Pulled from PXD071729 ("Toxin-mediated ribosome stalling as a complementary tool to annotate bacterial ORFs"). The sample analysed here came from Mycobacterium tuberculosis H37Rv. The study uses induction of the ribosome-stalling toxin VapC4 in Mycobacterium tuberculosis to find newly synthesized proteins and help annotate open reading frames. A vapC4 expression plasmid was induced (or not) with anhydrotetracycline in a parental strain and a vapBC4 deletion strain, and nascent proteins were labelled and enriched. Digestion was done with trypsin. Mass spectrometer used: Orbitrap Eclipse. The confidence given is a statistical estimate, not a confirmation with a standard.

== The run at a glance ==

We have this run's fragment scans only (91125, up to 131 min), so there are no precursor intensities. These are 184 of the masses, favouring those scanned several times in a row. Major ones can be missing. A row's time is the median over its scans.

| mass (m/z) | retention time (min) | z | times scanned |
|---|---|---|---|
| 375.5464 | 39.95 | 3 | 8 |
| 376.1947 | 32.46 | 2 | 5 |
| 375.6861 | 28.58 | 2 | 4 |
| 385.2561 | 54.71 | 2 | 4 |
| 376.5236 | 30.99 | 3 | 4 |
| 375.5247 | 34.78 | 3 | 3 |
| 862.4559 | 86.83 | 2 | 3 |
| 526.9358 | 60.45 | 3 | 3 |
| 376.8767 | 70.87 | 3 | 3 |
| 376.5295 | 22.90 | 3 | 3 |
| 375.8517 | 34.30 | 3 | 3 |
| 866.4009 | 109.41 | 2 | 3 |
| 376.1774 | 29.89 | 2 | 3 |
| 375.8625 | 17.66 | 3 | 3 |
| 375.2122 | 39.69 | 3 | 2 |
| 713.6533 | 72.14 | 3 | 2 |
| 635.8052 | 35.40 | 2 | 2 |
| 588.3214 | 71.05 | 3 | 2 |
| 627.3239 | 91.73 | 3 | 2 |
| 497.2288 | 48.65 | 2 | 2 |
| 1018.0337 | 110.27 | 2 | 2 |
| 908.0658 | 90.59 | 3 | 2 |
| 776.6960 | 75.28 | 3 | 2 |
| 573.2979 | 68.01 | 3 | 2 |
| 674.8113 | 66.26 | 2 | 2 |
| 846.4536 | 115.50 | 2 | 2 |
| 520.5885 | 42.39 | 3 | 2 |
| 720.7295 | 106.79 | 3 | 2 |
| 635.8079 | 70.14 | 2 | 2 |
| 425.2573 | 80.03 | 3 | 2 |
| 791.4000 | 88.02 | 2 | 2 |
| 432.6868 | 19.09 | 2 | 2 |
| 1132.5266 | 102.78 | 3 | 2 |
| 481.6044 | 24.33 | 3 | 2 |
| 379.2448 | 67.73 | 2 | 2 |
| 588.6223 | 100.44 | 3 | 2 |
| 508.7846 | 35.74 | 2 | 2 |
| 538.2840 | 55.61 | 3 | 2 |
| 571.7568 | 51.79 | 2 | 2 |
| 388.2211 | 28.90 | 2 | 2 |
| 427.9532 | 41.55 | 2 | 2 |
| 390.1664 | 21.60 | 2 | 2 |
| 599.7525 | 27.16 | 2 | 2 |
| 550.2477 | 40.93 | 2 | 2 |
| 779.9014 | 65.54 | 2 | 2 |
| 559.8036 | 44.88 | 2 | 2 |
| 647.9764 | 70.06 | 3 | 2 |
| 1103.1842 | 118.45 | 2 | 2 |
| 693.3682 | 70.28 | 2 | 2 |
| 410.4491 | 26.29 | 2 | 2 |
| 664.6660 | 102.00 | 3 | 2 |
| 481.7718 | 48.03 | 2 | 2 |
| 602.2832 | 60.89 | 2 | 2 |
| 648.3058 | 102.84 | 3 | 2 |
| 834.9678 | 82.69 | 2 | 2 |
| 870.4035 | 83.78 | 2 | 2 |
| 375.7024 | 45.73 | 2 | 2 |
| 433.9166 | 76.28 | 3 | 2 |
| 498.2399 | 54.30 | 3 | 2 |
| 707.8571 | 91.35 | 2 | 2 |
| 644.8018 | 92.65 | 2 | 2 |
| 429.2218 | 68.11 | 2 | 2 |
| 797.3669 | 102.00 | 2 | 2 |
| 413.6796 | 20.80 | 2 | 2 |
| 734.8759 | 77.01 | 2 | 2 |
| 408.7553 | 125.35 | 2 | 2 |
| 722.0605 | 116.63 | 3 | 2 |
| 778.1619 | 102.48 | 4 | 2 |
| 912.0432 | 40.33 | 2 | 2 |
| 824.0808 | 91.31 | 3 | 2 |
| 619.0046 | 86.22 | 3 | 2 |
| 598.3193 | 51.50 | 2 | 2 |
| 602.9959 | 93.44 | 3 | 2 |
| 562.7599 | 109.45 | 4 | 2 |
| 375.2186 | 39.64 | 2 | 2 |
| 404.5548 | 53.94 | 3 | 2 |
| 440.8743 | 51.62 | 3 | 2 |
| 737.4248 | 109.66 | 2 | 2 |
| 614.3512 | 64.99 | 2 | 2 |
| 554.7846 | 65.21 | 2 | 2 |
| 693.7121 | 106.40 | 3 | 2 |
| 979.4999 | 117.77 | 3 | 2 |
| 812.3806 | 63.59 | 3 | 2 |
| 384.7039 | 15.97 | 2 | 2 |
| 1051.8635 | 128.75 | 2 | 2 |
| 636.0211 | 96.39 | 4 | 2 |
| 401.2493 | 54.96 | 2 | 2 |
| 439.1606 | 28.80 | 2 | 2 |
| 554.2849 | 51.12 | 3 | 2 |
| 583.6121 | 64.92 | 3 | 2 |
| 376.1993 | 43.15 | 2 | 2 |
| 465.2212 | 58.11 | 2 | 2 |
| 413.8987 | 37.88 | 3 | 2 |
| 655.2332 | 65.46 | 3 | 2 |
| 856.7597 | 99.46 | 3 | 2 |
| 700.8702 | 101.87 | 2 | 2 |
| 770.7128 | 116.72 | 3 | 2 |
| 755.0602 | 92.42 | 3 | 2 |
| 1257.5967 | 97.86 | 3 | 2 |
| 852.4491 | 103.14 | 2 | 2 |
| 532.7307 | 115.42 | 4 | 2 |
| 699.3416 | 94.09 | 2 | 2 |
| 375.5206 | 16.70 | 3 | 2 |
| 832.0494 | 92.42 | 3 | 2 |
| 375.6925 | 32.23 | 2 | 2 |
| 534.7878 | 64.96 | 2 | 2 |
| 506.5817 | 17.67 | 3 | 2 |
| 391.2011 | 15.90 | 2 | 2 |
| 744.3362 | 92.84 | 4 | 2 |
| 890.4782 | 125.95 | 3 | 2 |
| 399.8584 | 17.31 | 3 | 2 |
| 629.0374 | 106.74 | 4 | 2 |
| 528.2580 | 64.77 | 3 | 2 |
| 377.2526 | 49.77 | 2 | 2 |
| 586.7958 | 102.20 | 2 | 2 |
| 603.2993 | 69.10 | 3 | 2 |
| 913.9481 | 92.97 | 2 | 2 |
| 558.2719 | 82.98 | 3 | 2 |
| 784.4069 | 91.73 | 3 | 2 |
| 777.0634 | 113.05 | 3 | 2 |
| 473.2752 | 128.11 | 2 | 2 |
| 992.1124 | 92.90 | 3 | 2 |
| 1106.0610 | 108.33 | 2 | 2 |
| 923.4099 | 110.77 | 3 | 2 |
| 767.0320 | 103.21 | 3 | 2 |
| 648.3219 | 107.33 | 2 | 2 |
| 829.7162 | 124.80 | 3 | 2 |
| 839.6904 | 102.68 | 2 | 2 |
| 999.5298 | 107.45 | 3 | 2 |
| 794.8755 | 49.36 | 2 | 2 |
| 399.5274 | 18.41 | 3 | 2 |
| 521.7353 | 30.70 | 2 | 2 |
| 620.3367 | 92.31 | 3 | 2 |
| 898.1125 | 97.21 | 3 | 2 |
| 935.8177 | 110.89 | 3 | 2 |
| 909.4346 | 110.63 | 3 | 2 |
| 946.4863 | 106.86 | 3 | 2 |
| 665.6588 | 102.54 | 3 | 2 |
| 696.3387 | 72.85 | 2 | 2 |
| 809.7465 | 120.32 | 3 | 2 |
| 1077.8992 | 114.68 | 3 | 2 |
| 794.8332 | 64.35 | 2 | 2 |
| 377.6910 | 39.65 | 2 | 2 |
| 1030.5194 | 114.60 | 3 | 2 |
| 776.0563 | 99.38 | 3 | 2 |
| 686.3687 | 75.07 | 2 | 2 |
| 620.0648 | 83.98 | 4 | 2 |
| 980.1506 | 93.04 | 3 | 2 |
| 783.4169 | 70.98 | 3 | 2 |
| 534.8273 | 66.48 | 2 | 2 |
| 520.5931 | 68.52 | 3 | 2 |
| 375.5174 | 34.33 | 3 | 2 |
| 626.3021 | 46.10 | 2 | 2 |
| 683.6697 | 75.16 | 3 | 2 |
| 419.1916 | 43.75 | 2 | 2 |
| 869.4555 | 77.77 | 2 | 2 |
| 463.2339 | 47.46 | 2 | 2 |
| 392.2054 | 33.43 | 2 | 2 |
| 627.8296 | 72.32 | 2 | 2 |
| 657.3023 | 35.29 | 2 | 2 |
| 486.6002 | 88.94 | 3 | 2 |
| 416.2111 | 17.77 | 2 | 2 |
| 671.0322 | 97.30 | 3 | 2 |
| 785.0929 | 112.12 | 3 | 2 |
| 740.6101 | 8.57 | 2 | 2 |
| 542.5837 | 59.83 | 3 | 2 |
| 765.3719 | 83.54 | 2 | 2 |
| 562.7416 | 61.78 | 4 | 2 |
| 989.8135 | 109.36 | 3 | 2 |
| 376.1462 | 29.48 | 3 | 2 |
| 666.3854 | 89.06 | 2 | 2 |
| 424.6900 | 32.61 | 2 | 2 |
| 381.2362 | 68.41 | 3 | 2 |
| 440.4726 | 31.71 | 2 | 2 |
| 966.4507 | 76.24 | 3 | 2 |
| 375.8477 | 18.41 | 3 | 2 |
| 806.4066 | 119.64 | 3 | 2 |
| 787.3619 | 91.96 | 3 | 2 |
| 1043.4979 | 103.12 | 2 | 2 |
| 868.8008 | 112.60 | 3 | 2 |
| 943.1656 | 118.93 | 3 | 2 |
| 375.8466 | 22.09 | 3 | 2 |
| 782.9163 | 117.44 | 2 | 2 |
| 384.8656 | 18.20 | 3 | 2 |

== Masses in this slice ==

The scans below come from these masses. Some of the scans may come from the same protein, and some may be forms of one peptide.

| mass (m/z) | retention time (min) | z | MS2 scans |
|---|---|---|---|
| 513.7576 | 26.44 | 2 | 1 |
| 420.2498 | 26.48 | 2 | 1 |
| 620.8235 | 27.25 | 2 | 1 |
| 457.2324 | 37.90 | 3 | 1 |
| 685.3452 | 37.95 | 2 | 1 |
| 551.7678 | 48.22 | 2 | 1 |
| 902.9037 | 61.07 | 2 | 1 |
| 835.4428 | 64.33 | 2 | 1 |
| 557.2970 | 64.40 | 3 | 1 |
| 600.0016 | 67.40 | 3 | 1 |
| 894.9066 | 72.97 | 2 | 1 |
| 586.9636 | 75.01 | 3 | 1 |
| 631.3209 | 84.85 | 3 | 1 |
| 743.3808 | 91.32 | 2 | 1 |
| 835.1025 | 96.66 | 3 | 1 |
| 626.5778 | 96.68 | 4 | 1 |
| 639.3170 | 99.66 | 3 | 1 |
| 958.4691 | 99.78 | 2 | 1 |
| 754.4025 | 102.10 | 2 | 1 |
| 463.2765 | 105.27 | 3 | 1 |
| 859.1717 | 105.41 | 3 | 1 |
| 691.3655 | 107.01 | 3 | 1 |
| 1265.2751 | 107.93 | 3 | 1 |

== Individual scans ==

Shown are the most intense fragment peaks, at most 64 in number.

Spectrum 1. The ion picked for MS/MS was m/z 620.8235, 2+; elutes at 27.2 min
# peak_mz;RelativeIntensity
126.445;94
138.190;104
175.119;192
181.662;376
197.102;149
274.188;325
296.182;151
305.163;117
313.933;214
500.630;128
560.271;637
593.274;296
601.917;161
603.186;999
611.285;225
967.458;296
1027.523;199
Candidates, best first:
#1 GRPQGDQVEVR | highly likely, 90%
Assigned peaks:
274.188  y2
593.274  b6-H2O
967.458  b9
611.285  b6
1027.523  y9
175.119  y1
197.102  b2-NH3

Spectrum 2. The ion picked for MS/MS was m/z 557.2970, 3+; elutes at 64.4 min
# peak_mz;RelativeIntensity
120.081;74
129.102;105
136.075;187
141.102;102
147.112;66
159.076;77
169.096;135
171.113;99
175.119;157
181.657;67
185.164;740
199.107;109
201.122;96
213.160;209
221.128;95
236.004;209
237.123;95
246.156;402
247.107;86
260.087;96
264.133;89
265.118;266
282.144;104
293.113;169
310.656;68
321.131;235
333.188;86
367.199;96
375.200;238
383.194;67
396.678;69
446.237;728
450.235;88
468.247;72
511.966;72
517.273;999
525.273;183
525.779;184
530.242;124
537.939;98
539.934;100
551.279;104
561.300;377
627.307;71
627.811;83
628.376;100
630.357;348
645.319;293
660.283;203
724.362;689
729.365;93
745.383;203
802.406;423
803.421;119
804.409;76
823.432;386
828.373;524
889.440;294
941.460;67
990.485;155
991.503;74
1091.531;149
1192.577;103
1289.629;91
Candidates, best first:
#1 LVPAPTTTSGDLAAEAR | almost certain, 99%
Assigned peaks:
517.273  y5
185.164  a2
446.237  y4
802.406  y8
246.156  y2
630.357  y6
889.440  y9
645.319  y13++
375.200  y3
213.160  b2
745.383  y7
175.119  y1
990.485  y10
1091.531  y11
169.096  int PA
199.107  int PT
1192.577  y12
141.102  int PA-CO
171.113  int PT-CO
367.199  int PAPT
260.087  int SGD
729.365  y15++
1289.629  y13
468.247  int PAPTT
Probable second peptide in the scan: EYVYDLTGR, 2+, precursor 558.27. Ions: b2 293.113, y3 333.188, y5 561.300, y6 724.362, y7 823.432

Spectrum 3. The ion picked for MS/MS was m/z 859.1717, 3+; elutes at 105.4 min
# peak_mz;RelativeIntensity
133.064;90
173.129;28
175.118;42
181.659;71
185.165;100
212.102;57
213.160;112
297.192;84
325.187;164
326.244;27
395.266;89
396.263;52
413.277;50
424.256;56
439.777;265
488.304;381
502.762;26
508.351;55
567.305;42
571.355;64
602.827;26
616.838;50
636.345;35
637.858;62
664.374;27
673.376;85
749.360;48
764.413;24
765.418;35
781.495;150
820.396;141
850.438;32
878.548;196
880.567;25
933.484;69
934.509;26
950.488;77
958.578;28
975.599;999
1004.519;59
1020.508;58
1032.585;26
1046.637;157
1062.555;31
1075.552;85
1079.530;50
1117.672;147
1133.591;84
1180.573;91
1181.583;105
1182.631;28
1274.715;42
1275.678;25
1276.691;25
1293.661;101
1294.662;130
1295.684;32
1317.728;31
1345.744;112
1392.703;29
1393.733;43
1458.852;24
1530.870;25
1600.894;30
Candidates, best first:
#1 IVISIPQHGSIEAIAAPPPLPLVSR | almost certain, 99%
Assigned peaks:
975.599  y9
488.304  y9++
439.777  y8++
878.548  y8
1046.637  y10
781.495  y7
1117.672  y11
1345.744  b13
213.160  b2
185.165  a2
395.266  b4-H2O
673.376  b13++
571.355  y5
637.858  b12++
508.351  b5-H2O
413.277  b4
1274.715  b12
175.118  y1
1600.894  b16
958.578  y9-NH3
326.244  b3
664.374  b13-H2O++
1032.585  b10

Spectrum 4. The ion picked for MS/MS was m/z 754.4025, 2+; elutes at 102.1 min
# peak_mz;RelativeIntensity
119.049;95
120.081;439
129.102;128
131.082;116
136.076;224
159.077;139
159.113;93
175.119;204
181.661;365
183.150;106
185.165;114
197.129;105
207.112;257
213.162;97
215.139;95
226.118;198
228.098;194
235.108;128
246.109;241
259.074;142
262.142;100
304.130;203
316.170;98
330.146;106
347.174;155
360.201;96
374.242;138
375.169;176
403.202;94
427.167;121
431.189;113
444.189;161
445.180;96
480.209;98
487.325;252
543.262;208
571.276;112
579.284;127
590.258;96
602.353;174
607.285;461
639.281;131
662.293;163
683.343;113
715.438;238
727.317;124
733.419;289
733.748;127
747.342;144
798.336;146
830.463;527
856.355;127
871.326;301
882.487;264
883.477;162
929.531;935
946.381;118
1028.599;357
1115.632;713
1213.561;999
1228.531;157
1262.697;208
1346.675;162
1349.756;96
Candidates, best first:
#1 SASFSVVDLDLNLK | almost certain, 99%
Assigned peaks:
929.531  y8
1115.632  y10
830.463  y7
120.081  imm. F
1028.599  y9
487.325  y4
246.109  b3
715.438  y6
1262.697  y11
228.098  b3-H2O
375.169  b4-H2O
602.353  y5
159.077  b2
374.242  y3
129.102  y1-H2O
579.284  b6
131.082  a2
480.209  b5

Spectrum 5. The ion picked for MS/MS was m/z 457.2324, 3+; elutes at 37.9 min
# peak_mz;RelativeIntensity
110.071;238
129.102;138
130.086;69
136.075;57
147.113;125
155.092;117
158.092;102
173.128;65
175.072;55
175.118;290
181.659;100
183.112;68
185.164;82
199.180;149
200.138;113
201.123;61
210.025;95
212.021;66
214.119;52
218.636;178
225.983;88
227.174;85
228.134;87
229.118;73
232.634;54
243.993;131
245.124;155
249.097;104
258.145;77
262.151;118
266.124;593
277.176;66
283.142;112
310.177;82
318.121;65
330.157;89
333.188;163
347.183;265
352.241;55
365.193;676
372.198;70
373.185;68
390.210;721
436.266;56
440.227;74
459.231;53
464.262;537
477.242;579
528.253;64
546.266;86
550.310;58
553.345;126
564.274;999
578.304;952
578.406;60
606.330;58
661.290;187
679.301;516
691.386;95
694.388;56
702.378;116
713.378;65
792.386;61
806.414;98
Candidates, best first:
#1 HQVVNLDSSGASR | almost certain, 99%
Assigned peaks:
564.274  y6
578.304  b5
390.210  y4
365.193  b3
266.124  b2
477.242  y5
464.262  b4
679.301  y7
175.118  y1
347.183  b3-H2O
110.071  imm. H
661.290  y7-H2O
333.188  y3
245.124  y2-NH3
262.151  y2
200.138  int QV-CO
249.097  b2-NH3
158.092  y1-NH3
806.414  b7
691.386  b6
228.134  int QV
546.266  y6-H2O
229.118  int LD
372.198  y4-H2O
373.185  y4-NH3
792.386  y8
201.123  int LD-CO
550.310  a5
436.266  a4
175.072  int SS
232.634  b4++
459.231  y5-H2O
214.119  int VN

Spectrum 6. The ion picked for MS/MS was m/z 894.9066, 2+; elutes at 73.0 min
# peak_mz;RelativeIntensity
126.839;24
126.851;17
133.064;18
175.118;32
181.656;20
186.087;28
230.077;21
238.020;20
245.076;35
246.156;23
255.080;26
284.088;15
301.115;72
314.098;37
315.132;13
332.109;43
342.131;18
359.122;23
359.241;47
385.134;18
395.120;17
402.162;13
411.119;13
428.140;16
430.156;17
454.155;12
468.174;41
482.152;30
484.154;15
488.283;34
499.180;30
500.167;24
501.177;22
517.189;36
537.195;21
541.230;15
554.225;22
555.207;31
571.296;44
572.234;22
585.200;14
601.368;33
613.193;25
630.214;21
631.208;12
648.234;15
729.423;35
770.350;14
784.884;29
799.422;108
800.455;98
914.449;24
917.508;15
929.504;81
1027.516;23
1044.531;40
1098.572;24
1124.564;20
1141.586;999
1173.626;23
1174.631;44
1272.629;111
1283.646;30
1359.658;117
Candidates, best first:
#1 ANDESMPDEAQLELAR | almost certain, 99%
Assigned peaks:
1141.586  y10
1359.658  y12
1272.629  y11
800.455  y7
929.504  y8
301.115  b3
359.241  y3
571.296  y10++
332.109  int DES
1044.531  y9
314.098  int DES-H2O
517.189  b5
729.423  y6
245.076  int DE
488.283  y4
601.368  y5
175.118  y1
499.180  b5-H2O
186.087  b2
500.167  b5-NH3
359.122  int NDE
246.156  y2
630.214  b6-H2O
230.077  int ND
1124.564  y10-NH3
342.131  int PDE
430.156  b4
284.088  b3-NH3
648.234  b6
541.230  int PDEAQ
402.162  a4
631.208  b6-NH3

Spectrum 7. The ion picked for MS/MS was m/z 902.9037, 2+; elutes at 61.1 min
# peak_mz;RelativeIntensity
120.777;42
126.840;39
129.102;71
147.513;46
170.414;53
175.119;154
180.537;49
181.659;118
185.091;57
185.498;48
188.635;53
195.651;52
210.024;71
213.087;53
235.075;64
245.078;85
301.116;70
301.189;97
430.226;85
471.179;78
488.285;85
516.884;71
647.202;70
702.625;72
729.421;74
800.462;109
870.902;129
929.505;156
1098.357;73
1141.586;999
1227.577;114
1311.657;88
Compared with scan 6, this peptide measures about 15.99 Da heavier. Recurring here: that scan's b3, y1, y4, y6, y7, y8 and y10.
Candidates, best first:
#1 ANDESM(+15.99)PDEAQLELAR | highly likely, 90%
Assigned peaks:
1141.586  y10
929.505  y8
175.119  y1
870.902  prec-CH4SO++
800.462  y7
1311.657  y12-CH4SO
488.285  y4
245.078  int DE
729.421  y6
301.116  b3
647.202  b6-NH3
235.075  int SM(+15.99)
185.091  int PD-CO
213.087  int PD

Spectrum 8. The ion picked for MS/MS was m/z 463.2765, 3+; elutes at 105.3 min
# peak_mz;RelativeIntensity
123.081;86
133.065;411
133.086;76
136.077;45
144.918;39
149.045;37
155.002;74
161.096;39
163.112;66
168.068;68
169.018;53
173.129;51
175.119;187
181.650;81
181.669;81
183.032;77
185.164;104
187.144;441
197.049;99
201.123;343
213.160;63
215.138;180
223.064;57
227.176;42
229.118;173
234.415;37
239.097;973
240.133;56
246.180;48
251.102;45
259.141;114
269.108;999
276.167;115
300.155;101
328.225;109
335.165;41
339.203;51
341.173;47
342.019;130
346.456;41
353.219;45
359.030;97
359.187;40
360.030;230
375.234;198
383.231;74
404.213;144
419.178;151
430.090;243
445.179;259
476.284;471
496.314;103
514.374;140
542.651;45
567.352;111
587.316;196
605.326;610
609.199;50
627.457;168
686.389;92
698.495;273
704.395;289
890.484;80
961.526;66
Candidates, best first:
#1 TLLVASVVETVTR | almost certain, 99%
Assigned peaks:
605.326  y5
476.284  y4
187.144  a2
704.395  y6
375.234  y3
587.316  y5-H2O
175.119  y1
215.138  b2
276.167  y2
259.141  y2-NH3
567.352  b6-H2O
328.225  b3
686.389  y6-H2O
890.484  y8
961.526  y9
Probable second peptide in the scan: DLAILLLR, 2+, precursor 463.81. Ions: b2 229.118, b3 300.155, y4 514.374, y5 627.457, y6 698.495

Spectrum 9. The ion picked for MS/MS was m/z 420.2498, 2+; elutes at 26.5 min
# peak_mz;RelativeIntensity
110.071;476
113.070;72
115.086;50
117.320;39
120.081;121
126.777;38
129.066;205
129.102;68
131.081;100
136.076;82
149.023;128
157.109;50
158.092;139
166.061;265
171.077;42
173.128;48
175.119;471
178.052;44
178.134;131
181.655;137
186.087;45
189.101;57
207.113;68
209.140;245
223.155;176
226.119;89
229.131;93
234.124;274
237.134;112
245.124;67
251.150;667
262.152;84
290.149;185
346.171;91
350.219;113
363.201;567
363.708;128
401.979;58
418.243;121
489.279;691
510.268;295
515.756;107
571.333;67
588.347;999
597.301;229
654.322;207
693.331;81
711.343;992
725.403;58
Candidates, best first:
#1 LHVATAAR as its M+1 isotope | almost certain, 99%
Assigned peaks:
588.347  y6
489.279  y5
251.150  b2
363.201  y7++
110.071  imm. H
175.119  y1
209.140  int HV-CO
223.155  a2
158.092  y1-NH3
418.243  y4
350.219  b3
237.134  int HV
229.131  y2-NH3
725.403  y7
157.109  y1-H2O

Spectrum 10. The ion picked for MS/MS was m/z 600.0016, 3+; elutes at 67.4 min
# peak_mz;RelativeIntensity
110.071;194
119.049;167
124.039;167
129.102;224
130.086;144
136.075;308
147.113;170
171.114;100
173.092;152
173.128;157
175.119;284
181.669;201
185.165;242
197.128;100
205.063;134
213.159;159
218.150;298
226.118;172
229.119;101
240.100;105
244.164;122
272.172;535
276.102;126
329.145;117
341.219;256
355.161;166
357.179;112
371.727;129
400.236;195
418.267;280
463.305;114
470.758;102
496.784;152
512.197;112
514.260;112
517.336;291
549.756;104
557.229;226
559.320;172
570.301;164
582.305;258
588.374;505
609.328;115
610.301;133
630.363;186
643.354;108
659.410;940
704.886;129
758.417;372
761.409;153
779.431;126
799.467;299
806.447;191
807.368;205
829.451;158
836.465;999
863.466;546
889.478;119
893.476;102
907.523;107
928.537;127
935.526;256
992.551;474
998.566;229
Candidates, best first:
#1 VLIHSATGGVGM(+15.99)AAVSIAK | almost certain, 99%
Assigned peaks:
836.465  b9
659.410  y7
863.466  y9
588.374  y6
992.551  b11
799.467  y9-CH4SO
218.150  y2
517.336  y5
418.267  y4
935.526  b10
185.165  a2
129.102  y1-H2O
110.071  imm. H
806.447  y8
147.113  y1
570.301  b12++
213.159  b2
173.092  int AT
496.784  b11++
130.086  y1-NH3
205.063  int GM(+15.99)
779.431  b8
276.102  int GM(+15.99)A
463.305  b4
171.114  int AV

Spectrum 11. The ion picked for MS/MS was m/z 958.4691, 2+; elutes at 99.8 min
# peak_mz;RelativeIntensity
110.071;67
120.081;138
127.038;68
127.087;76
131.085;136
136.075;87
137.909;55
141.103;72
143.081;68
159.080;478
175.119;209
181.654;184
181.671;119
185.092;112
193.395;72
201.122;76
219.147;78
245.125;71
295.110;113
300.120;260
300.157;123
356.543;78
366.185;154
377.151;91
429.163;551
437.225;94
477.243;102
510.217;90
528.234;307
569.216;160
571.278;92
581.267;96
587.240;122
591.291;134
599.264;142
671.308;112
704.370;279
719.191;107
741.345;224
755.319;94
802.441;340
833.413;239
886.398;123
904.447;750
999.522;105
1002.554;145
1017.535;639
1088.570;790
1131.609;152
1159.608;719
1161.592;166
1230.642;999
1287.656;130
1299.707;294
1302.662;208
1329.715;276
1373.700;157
Candidates, best first:
#1 SAPSDEVAAAIAELNASGSR | almost certain, 99%
Assigned peaks:
1230.642  y13
1088.570  y11
904.447  y9
1159.608  y12
1017.535  y10
429.163  int PSDE
528.234  int PSDEV
704.370  y7
1329.715  y14
300.120  int PSD
833.413  y8
175.119  y1
569.216  b6-H2O
599.264  int PSDEVA
591.291  y6
300.157  int EVA
587.240  b6
185.092  int PS
999.522  y10-H2O
477.243  y5
245.125  y2-NH3
143.081  int AA

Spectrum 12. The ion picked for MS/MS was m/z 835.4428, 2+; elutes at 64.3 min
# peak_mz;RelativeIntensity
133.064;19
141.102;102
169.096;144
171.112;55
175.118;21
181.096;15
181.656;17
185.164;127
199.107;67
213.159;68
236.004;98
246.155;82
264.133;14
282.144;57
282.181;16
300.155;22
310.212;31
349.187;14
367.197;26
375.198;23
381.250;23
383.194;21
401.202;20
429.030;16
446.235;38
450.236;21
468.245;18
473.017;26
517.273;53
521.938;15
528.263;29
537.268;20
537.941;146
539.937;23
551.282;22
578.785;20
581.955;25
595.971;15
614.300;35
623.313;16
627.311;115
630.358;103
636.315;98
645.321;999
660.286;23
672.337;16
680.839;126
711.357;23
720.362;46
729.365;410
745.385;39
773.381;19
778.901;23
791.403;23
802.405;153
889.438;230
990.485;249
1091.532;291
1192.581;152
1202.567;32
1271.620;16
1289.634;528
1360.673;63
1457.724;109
The same neutral mass as scan 2, at another charge and at about the same time. Shared peaks include scan 2's y8, y9, y10, y11, y12, y13, y13++ and y15++.
Candidates, best first:
#1 LVPAPTTTSGDLAAEAR | almost certain, 99%
Assigned peaks:
645.321  y13++
1289.634  y13
729.365  y15++
1091.532  y11
990.485  y10
889.438  y9
802.405  y8
1192.581  y12
169.096  int PA
185.164  a2
680.839  y14++
1457.724  y15
630.358  y6
141.102  int PA-CO
636.315  y13-H2O++
246.155  y2
213.159  b2
199.107  int PT
1360.673  y14
282.144  int PTT-H2O
171.112  int PT-CO
517.273  y5
720.362  y15-H2O++
745.385  y7
446.235  y4
310.212  b3
367.197  int PAPT
778.901  y16++
375.198  y3
381.250  b4
300.155  int PTT
175.118  y1
401.202  int PTTT
537.268  y11-H2O++
468.245  int PAPTT
1271.620  y13-H2O
181.096  int PT-H2O

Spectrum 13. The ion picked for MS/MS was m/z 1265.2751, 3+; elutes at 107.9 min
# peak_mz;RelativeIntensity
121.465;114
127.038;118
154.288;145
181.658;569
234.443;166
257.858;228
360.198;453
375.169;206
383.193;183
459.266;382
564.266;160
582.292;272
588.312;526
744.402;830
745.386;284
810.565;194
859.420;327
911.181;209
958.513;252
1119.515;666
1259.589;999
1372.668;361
Candidates, best first:
#1 AM(+15.99)GVYPGLDGAAPVIGGEC(+57.02)VGYVTAIGDEVDGVEVGQR | highly likely, 90%
Assigned peaks:
1259.589  y12
744.402  y7
1119.515  b12
588.312  y5
360.198  y3
459.266  y4
1372.668  y13
859.420  y8
375.169  b4
383.193  int PGLD

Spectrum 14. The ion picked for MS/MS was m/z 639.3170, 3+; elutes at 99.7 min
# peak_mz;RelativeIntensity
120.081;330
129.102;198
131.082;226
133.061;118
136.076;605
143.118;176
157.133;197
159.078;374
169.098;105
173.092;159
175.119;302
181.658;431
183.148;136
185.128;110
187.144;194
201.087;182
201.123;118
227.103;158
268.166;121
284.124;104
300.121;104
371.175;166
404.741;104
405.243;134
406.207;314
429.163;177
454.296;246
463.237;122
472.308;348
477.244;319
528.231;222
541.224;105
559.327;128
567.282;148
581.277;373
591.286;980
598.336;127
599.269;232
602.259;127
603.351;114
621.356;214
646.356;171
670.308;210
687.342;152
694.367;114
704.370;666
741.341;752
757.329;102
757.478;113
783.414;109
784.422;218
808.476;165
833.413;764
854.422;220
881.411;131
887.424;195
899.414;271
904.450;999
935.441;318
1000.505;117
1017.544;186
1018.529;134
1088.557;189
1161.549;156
The same neutral mass as scan 11, at another charge and at about the same time. Recurring here: scan 11's y1, y5, y6, y7, y8, y9, y10 and y11.
Candidates, best first:
#1 SAPSDEVAAAIAELNASGSR | almost certain, 99%
Assigned peaks:
904.450  y9
591.286  y6
833.413  y8
704.370  y7
159.078  b2
477.244  y5
406.207  y4
175.119  y1
899.414  b10
599.269  int PSDEVA
131.082  a2
528.231  int PSDEV
157.133  int AI-CO
887.424  y9-NH3
1088.557  y11
1017.544  y10
201.087  int AE
429.163  int PSDE
173.092  int AE-CO
687.342  y7-NH3
881.411  b10-H2O
1000.505  y10-NH3
185.128  int AI
169.098  int AP
300.121  int PSD
757.329  b8

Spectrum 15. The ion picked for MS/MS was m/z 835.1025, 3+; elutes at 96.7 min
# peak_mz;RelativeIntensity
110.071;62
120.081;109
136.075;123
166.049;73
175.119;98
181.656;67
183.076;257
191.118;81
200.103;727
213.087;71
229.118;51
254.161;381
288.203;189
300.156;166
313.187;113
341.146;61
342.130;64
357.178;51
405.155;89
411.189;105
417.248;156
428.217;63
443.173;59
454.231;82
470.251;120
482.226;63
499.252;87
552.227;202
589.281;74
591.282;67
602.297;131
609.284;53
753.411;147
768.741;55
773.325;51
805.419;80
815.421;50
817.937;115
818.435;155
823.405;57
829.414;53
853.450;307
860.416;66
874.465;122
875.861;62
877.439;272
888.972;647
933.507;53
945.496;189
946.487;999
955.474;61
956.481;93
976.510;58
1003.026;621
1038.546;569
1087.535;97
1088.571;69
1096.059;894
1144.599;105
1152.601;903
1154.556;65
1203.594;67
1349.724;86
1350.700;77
Candidates, best first:
#1 AQLDALDAAERPGHLASAIADEIR | almost certain, 99%
Assigned peaks:
946.487  y18++
1152.601  y22++
1096.059  y21++
200.103  b2
888.972  y17++
1003.026  y19++
1038.546  y20++
254.161  int RP
853.450  y16++
183.076  b2-NH3
288.203  y2
945.496  y9
300.156  int LDA
417.248  y3
818.435  y15++ iso1
753.411  y14++
874.465  y8
817.937  y15++
313.187  b3
411.189  b4-NH3
175.119  y1
1087.535  y21-NH3++
499.252  b5
1349.724  y13
482.226  b5-NH3
428.217  b4
110.071  imm. H
768.741  y22+++
829.414  prec-NH3+++
229.118  int LD
357.178  int QLD
815.421  b16++

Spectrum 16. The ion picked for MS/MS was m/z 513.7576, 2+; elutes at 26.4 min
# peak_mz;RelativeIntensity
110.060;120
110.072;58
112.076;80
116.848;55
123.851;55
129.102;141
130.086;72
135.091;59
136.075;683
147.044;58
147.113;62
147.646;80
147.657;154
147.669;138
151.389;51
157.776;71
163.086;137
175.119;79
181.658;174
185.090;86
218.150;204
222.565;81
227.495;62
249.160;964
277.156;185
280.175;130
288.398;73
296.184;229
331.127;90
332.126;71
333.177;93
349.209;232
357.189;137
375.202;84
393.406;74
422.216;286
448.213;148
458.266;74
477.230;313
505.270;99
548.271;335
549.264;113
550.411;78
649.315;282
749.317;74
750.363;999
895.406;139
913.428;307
Candidates, best first:
#1 IYTTAGSDAK | almost certain, 99%
Assigned peaks:
750.363  y8
249.160  a2
136.075  imm. Y
548.271  y6
477.230  y5
913.428  y9
649.315  y7
218.150  y2
277.156  b2
448.213  y9-H2O++
129.102  y1-H2O
333.177  y3
331.127  int AGSD
130.086  y1-NH3
147.113  y1

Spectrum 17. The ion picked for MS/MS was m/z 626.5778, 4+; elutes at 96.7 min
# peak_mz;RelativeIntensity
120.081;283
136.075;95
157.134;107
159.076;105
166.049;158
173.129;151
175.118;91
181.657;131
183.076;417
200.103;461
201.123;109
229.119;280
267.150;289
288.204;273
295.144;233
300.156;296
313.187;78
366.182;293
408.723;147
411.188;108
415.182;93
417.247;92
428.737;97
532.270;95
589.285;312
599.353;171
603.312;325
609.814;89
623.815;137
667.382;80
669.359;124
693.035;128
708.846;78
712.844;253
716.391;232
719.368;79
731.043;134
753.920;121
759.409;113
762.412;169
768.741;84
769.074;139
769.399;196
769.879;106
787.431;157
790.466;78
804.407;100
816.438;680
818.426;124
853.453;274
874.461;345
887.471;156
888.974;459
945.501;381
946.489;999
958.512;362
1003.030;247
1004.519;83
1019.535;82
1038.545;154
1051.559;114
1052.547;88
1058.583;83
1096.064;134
The same neutral mass as scan 15, in a different charge state and at about the same time. Recurring here: that scan's y9, y16++, y17++, y18++, y19++, y20++, y21++ and y22+++.
Candidates, best first:
#1 AQLDALDAAERPGHLASAIADEIR | almost certain, 99%
Assigned peaks:
946.489  y18++
200.103  b2
888.974  y17++
183.076  b2-NH3
945.501  y9
874.461  y8
603.312  y5
300.156  int LDA
229.119  int LD
853.453  y16++
288.204  y2
1003.030  y19++
716.391  y6
787.431  y7
1038.545  y20++
769.074  y22+++ iso1
1096.064  y21++
731.043  y21+++
201.123  int LD-CO
411.188  b4-NH3
159.076  int AS
532.270  y4
415.182  int DALD
417.247  y3
175.118  y1
768.741  y22+++
1058.583  y10
313.187  b3
Probable second peptide in the scan: FFAAPGSWTLR, 2+, precursor 626.83. Ions: b2 295.144, b3 366.182, y7 816.438, y8 887.471, y9 958.512

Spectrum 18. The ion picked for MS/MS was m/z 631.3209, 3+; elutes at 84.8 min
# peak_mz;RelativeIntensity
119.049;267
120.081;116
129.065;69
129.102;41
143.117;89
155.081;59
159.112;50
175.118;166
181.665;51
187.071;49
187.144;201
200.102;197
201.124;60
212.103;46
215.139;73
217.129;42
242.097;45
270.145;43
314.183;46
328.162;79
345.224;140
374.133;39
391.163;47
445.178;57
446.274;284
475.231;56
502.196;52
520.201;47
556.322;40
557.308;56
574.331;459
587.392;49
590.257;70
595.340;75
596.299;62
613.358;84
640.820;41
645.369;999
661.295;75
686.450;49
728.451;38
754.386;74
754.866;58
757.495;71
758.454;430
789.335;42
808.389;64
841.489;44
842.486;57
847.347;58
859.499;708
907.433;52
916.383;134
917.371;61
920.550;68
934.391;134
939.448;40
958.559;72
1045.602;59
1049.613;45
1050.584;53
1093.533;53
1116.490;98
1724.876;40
Candidates, best first:
#1 GAAQFDAGESVTLAQTGLR | almost certain, 99%
Assigned peaks:
645.369  y6
859.499  y8
574.331  y5
758.454  y7
446.274  y4
187.144  int TL-CO
200.102  b3
175.118  y1
345.224  y3
934.391  b10
916.383  b10-H2O
120.081  imm. F
1116.490  b12-H2O
328.162  b4
661.295  b7
215.139  int TL
590.257  b6
129.065  b2
917.371  b10-NH3
201.124  int VT
1045.602  y10
475.231  b5
557.308  y5-NH3
187.071  int DA
391.163  int QFD
314.183  y6-H2O++
841.489  y8-H2O
556.322  y5-H2O

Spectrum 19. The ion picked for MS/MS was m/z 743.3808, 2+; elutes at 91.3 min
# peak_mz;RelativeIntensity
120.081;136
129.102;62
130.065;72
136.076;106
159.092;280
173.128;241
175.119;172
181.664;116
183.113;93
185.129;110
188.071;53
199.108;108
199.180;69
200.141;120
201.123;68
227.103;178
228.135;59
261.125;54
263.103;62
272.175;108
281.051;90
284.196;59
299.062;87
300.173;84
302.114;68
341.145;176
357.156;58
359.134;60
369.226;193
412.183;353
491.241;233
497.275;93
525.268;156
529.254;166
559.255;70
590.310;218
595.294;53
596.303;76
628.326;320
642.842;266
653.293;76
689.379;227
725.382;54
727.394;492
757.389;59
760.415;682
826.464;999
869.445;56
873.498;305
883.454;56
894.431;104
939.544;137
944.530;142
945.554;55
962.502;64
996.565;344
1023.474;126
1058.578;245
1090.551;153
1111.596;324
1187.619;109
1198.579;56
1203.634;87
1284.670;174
Candidates, best first:
#1 TSWDGIVVVC(+57.02)PPR | almost certain, 99%
Assigned peaks:
826.464  y7
727.394  y6
996.565  y9
1111.596  y10
628.326  y5
159.092  imm. W
369.226  y3
175.119  y1
529.254  y4
939.544  y8
272.175  y2
359.134  int WDG
357.156  b3-H2O
Probable second peptide in the scan: SIPENAIAVVGMAGR, 2+, precursor 742.90. Ions: b2 201.123, y5 491.241, y6 590.310, y7 689.379, b7 725.382, y8 760.415, y9 873.498, y11 1058.578, y12 1187.619, y13 1284.670

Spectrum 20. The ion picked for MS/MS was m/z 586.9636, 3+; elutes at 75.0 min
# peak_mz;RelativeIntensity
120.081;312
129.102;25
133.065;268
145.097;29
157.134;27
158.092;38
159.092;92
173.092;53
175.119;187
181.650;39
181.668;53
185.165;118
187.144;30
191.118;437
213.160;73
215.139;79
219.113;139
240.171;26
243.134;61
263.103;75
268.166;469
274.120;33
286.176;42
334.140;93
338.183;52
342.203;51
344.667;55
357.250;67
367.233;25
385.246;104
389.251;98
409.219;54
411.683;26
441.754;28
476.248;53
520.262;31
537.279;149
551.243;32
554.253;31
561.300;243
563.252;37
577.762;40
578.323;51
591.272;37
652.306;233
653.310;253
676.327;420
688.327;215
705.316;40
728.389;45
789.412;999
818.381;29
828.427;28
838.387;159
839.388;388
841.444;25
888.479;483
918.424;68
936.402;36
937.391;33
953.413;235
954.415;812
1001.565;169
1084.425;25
Candidates, best first:
#1 IEVITGDITEPDTAER | highly likely, 90%
Assigned peaks:
688.327  y6
175.119  y1
215.139  a2
918.424  y8
243.134  b2
344.667  y6++
476.248  y4
342.203  b3
728.389  b7
158.092  y1-NH3
591.272  y5
Probable second peptide in the scan: ATLVLDGDTLR, 2+, precursor 587.33. Ions: b2 173.092, b3 286.176, b4 385.246, y3 389.251, y5 561.300, y6 676.327, y7 789.412, y8 888.479, y9 1001.565

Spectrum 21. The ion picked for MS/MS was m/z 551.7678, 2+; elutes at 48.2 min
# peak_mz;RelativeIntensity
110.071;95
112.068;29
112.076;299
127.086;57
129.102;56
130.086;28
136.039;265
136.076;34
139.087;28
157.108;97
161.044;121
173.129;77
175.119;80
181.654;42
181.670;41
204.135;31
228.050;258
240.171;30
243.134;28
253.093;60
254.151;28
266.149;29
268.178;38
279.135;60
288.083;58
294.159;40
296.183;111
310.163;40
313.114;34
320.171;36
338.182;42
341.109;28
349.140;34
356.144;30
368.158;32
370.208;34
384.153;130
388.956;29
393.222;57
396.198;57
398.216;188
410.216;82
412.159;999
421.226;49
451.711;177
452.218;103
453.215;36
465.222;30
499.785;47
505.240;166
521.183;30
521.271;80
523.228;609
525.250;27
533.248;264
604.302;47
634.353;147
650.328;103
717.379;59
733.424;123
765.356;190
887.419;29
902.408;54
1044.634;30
Candidates, best first:
#1 SLHDAADAFR | more likely than not, 80%
Assigned peaks:
765.356  y7
451.711  y8++
650.328  y6
157.108  y1-H2O
110.071  imm. H
175.119  y1
173.129  a2
393.222  y3
902.408  y8
338.182  b3
320.171  b3-H2O
453.215  b4

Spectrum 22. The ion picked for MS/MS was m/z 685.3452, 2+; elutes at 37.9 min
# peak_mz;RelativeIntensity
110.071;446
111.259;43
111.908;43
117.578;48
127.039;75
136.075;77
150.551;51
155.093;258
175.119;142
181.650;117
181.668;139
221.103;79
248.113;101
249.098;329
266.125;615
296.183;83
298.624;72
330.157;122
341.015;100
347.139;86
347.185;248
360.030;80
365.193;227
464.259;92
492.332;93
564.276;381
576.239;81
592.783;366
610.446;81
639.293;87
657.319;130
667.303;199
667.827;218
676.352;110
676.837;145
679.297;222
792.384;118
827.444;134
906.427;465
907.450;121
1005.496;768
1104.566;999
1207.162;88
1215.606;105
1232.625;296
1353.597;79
Same neutral mass as scan 5, at another charge and at about the same time. Recurring here: scan 5's b2, b3, b4, y1, y6, y7 and y8.
Candidates, best first:
#1 HQVVNLDSSGASR | almost certain, 99%
Assigned peaks:
1104.566  y11
1005.496  y10
266.125  b2
906.427  y9
110.071  imm. H
564.276  y6
249.098  b2-NH3
1232.625  y12
347.185  b3-H2O
365.193  b3
679.297  y7
676.837  prec-NH3++
175.119  y1
792.384  y8
1215.606  y12-NH3
248.113  b2-H2O
464.259  b4

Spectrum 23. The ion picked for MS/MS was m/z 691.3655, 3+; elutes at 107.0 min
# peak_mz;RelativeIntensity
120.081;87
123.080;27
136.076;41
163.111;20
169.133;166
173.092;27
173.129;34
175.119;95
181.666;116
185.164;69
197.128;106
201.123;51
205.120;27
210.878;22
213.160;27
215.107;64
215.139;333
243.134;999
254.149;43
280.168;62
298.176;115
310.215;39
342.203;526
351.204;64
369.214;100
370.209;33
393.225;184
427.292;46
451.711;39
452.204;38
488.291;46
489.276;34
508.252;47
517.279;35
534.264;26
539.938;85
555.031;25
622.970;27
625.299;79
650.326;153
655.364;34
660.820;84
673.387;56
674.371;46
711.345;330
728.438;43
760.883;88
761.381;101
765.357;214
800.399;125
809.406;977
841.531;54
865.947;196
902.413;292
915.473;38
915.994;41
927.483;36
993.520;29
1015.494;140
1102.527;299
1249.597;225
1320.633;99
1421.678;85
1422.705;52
Candidates, best first:
#1 LEVLPVTAFSLHDAADAFR | almost certain, 99%
Assigned peaks:
243.134  b2
809.406  y15++
342.203  b3
215.139  a2
711.345  y13++
1102.527  y10
902.413  y8
1249.597  y11
765.357  y7
865.947  y16++
393.225  y3
169.133  int PV-CO
650.326  y6
1015.494  y9
800.399  y15-H2O++
298.176  int PVT
197.128  int PV
761.381  y14++ iso1
369.214  int PVTA
1320.633  y12
175.119  y1
760.883  y14++
120.081  imm. F
1421.678  y13
660.820  y12++
625.299  y11++
185.164  int VL-CO
280.168  int PVT-H2O
201.123  int VT
508.252  y4
451.711  y8++
310.215  int VLP
915.473  y17++
173.129  int VT-CO
173.092  int TA
213.160  int VL

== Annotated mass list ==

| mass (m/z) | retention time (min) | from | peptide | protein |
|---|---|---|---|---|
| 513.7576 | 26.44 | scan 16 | IYTTAGSDAK | ppsC |
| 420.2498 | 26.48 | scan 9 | LHVATAAR as its M+1 isotope | ppsC |
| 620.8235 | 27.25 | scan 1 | GRPQGDQVEVR | ppsC |
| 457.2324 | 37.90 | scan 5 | HQVVNLDSSGASR | ppsC |
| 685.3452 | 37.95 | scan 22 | HQVVNLDSSGASR | ppsC |
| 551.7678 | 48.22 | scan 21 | SLHDAADAFR (uncertain) | ppsC, if the peptide is right |
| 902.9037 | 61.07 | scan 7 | ANDESM(+15.99)PDEAQLELAR | ppsC |
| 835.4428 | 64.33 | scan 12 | LVPAPTTTSGDLAAEAR | ppsC |
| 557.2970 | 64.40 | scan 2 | LVPAPTTTSGDLAAEAR | ppsC |
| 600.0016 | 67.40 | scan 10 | VLIHSATGGVGM(+15.99)AAVSIAK | ppsC |
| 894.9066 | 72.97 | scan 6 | ANDESMPDEAQLELAR | ppsC |
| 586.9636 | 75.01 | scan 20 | IEVITGDITEPDTAER | ppsC |
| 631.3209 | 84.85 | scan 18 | GAAQFDAGESVTLAQTGLR | ppsC |
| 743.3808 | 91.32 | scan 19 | TSWDGIVVVC(+57.02)PPR | ppsC |
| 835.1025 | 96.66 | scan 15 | AQLDALDAAERPGHLASAIADEIR | ppsC |
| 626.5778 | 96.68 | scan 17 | AQLDALDAAERPGHLASAIADEIR | ppsC |
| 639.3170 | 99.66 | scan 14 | SAPSDEVAAAIAELNASGSR | ppsC |
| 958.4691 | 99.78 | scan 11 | SAPSDEVAAAIAELNASGSR | ppsC |
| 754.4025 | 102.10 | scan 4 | SASFSVVDLDLNLK | ppsC |
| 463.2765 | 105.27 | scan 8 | TLLVASVVETVTR | ppsC |
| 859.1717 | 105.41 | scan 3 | IVISIPQHGSIEAIAAPPPLPLVSR | ppsC |
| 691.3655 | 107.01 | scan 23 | LEVLPVTAFSLHDAADAFR | ppsC |
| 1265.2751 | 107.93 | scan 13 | AM(+15.99)GVYPGLDGAAPVIGGEC(+57.02)VGYVTAIGDEVDGVEVGQR | ppsC |

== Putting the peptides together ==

- Scans 1, 2, 3, 4, 5, 6, 7, 8, 9, 10, 11, 12, 13, 14, 15, 16, 17, 18, 19, 20, 22 and 23: 17 peptides of Phenolphthiocerol/phthiocerol polyketide synthase subunit C (ppsC, P96202). These scans cover residues 1295-1323, 1326-1338, 1353-1371, 1427-1456, 1480-1490, 1504-1541, 1599-1617, 1623-1632, 1712-1725, 1747-1765, 1776-1800, 1835-1870, 1919-1926 and 2060-2083 of its 2188 residues. Scan 21 may belong here too.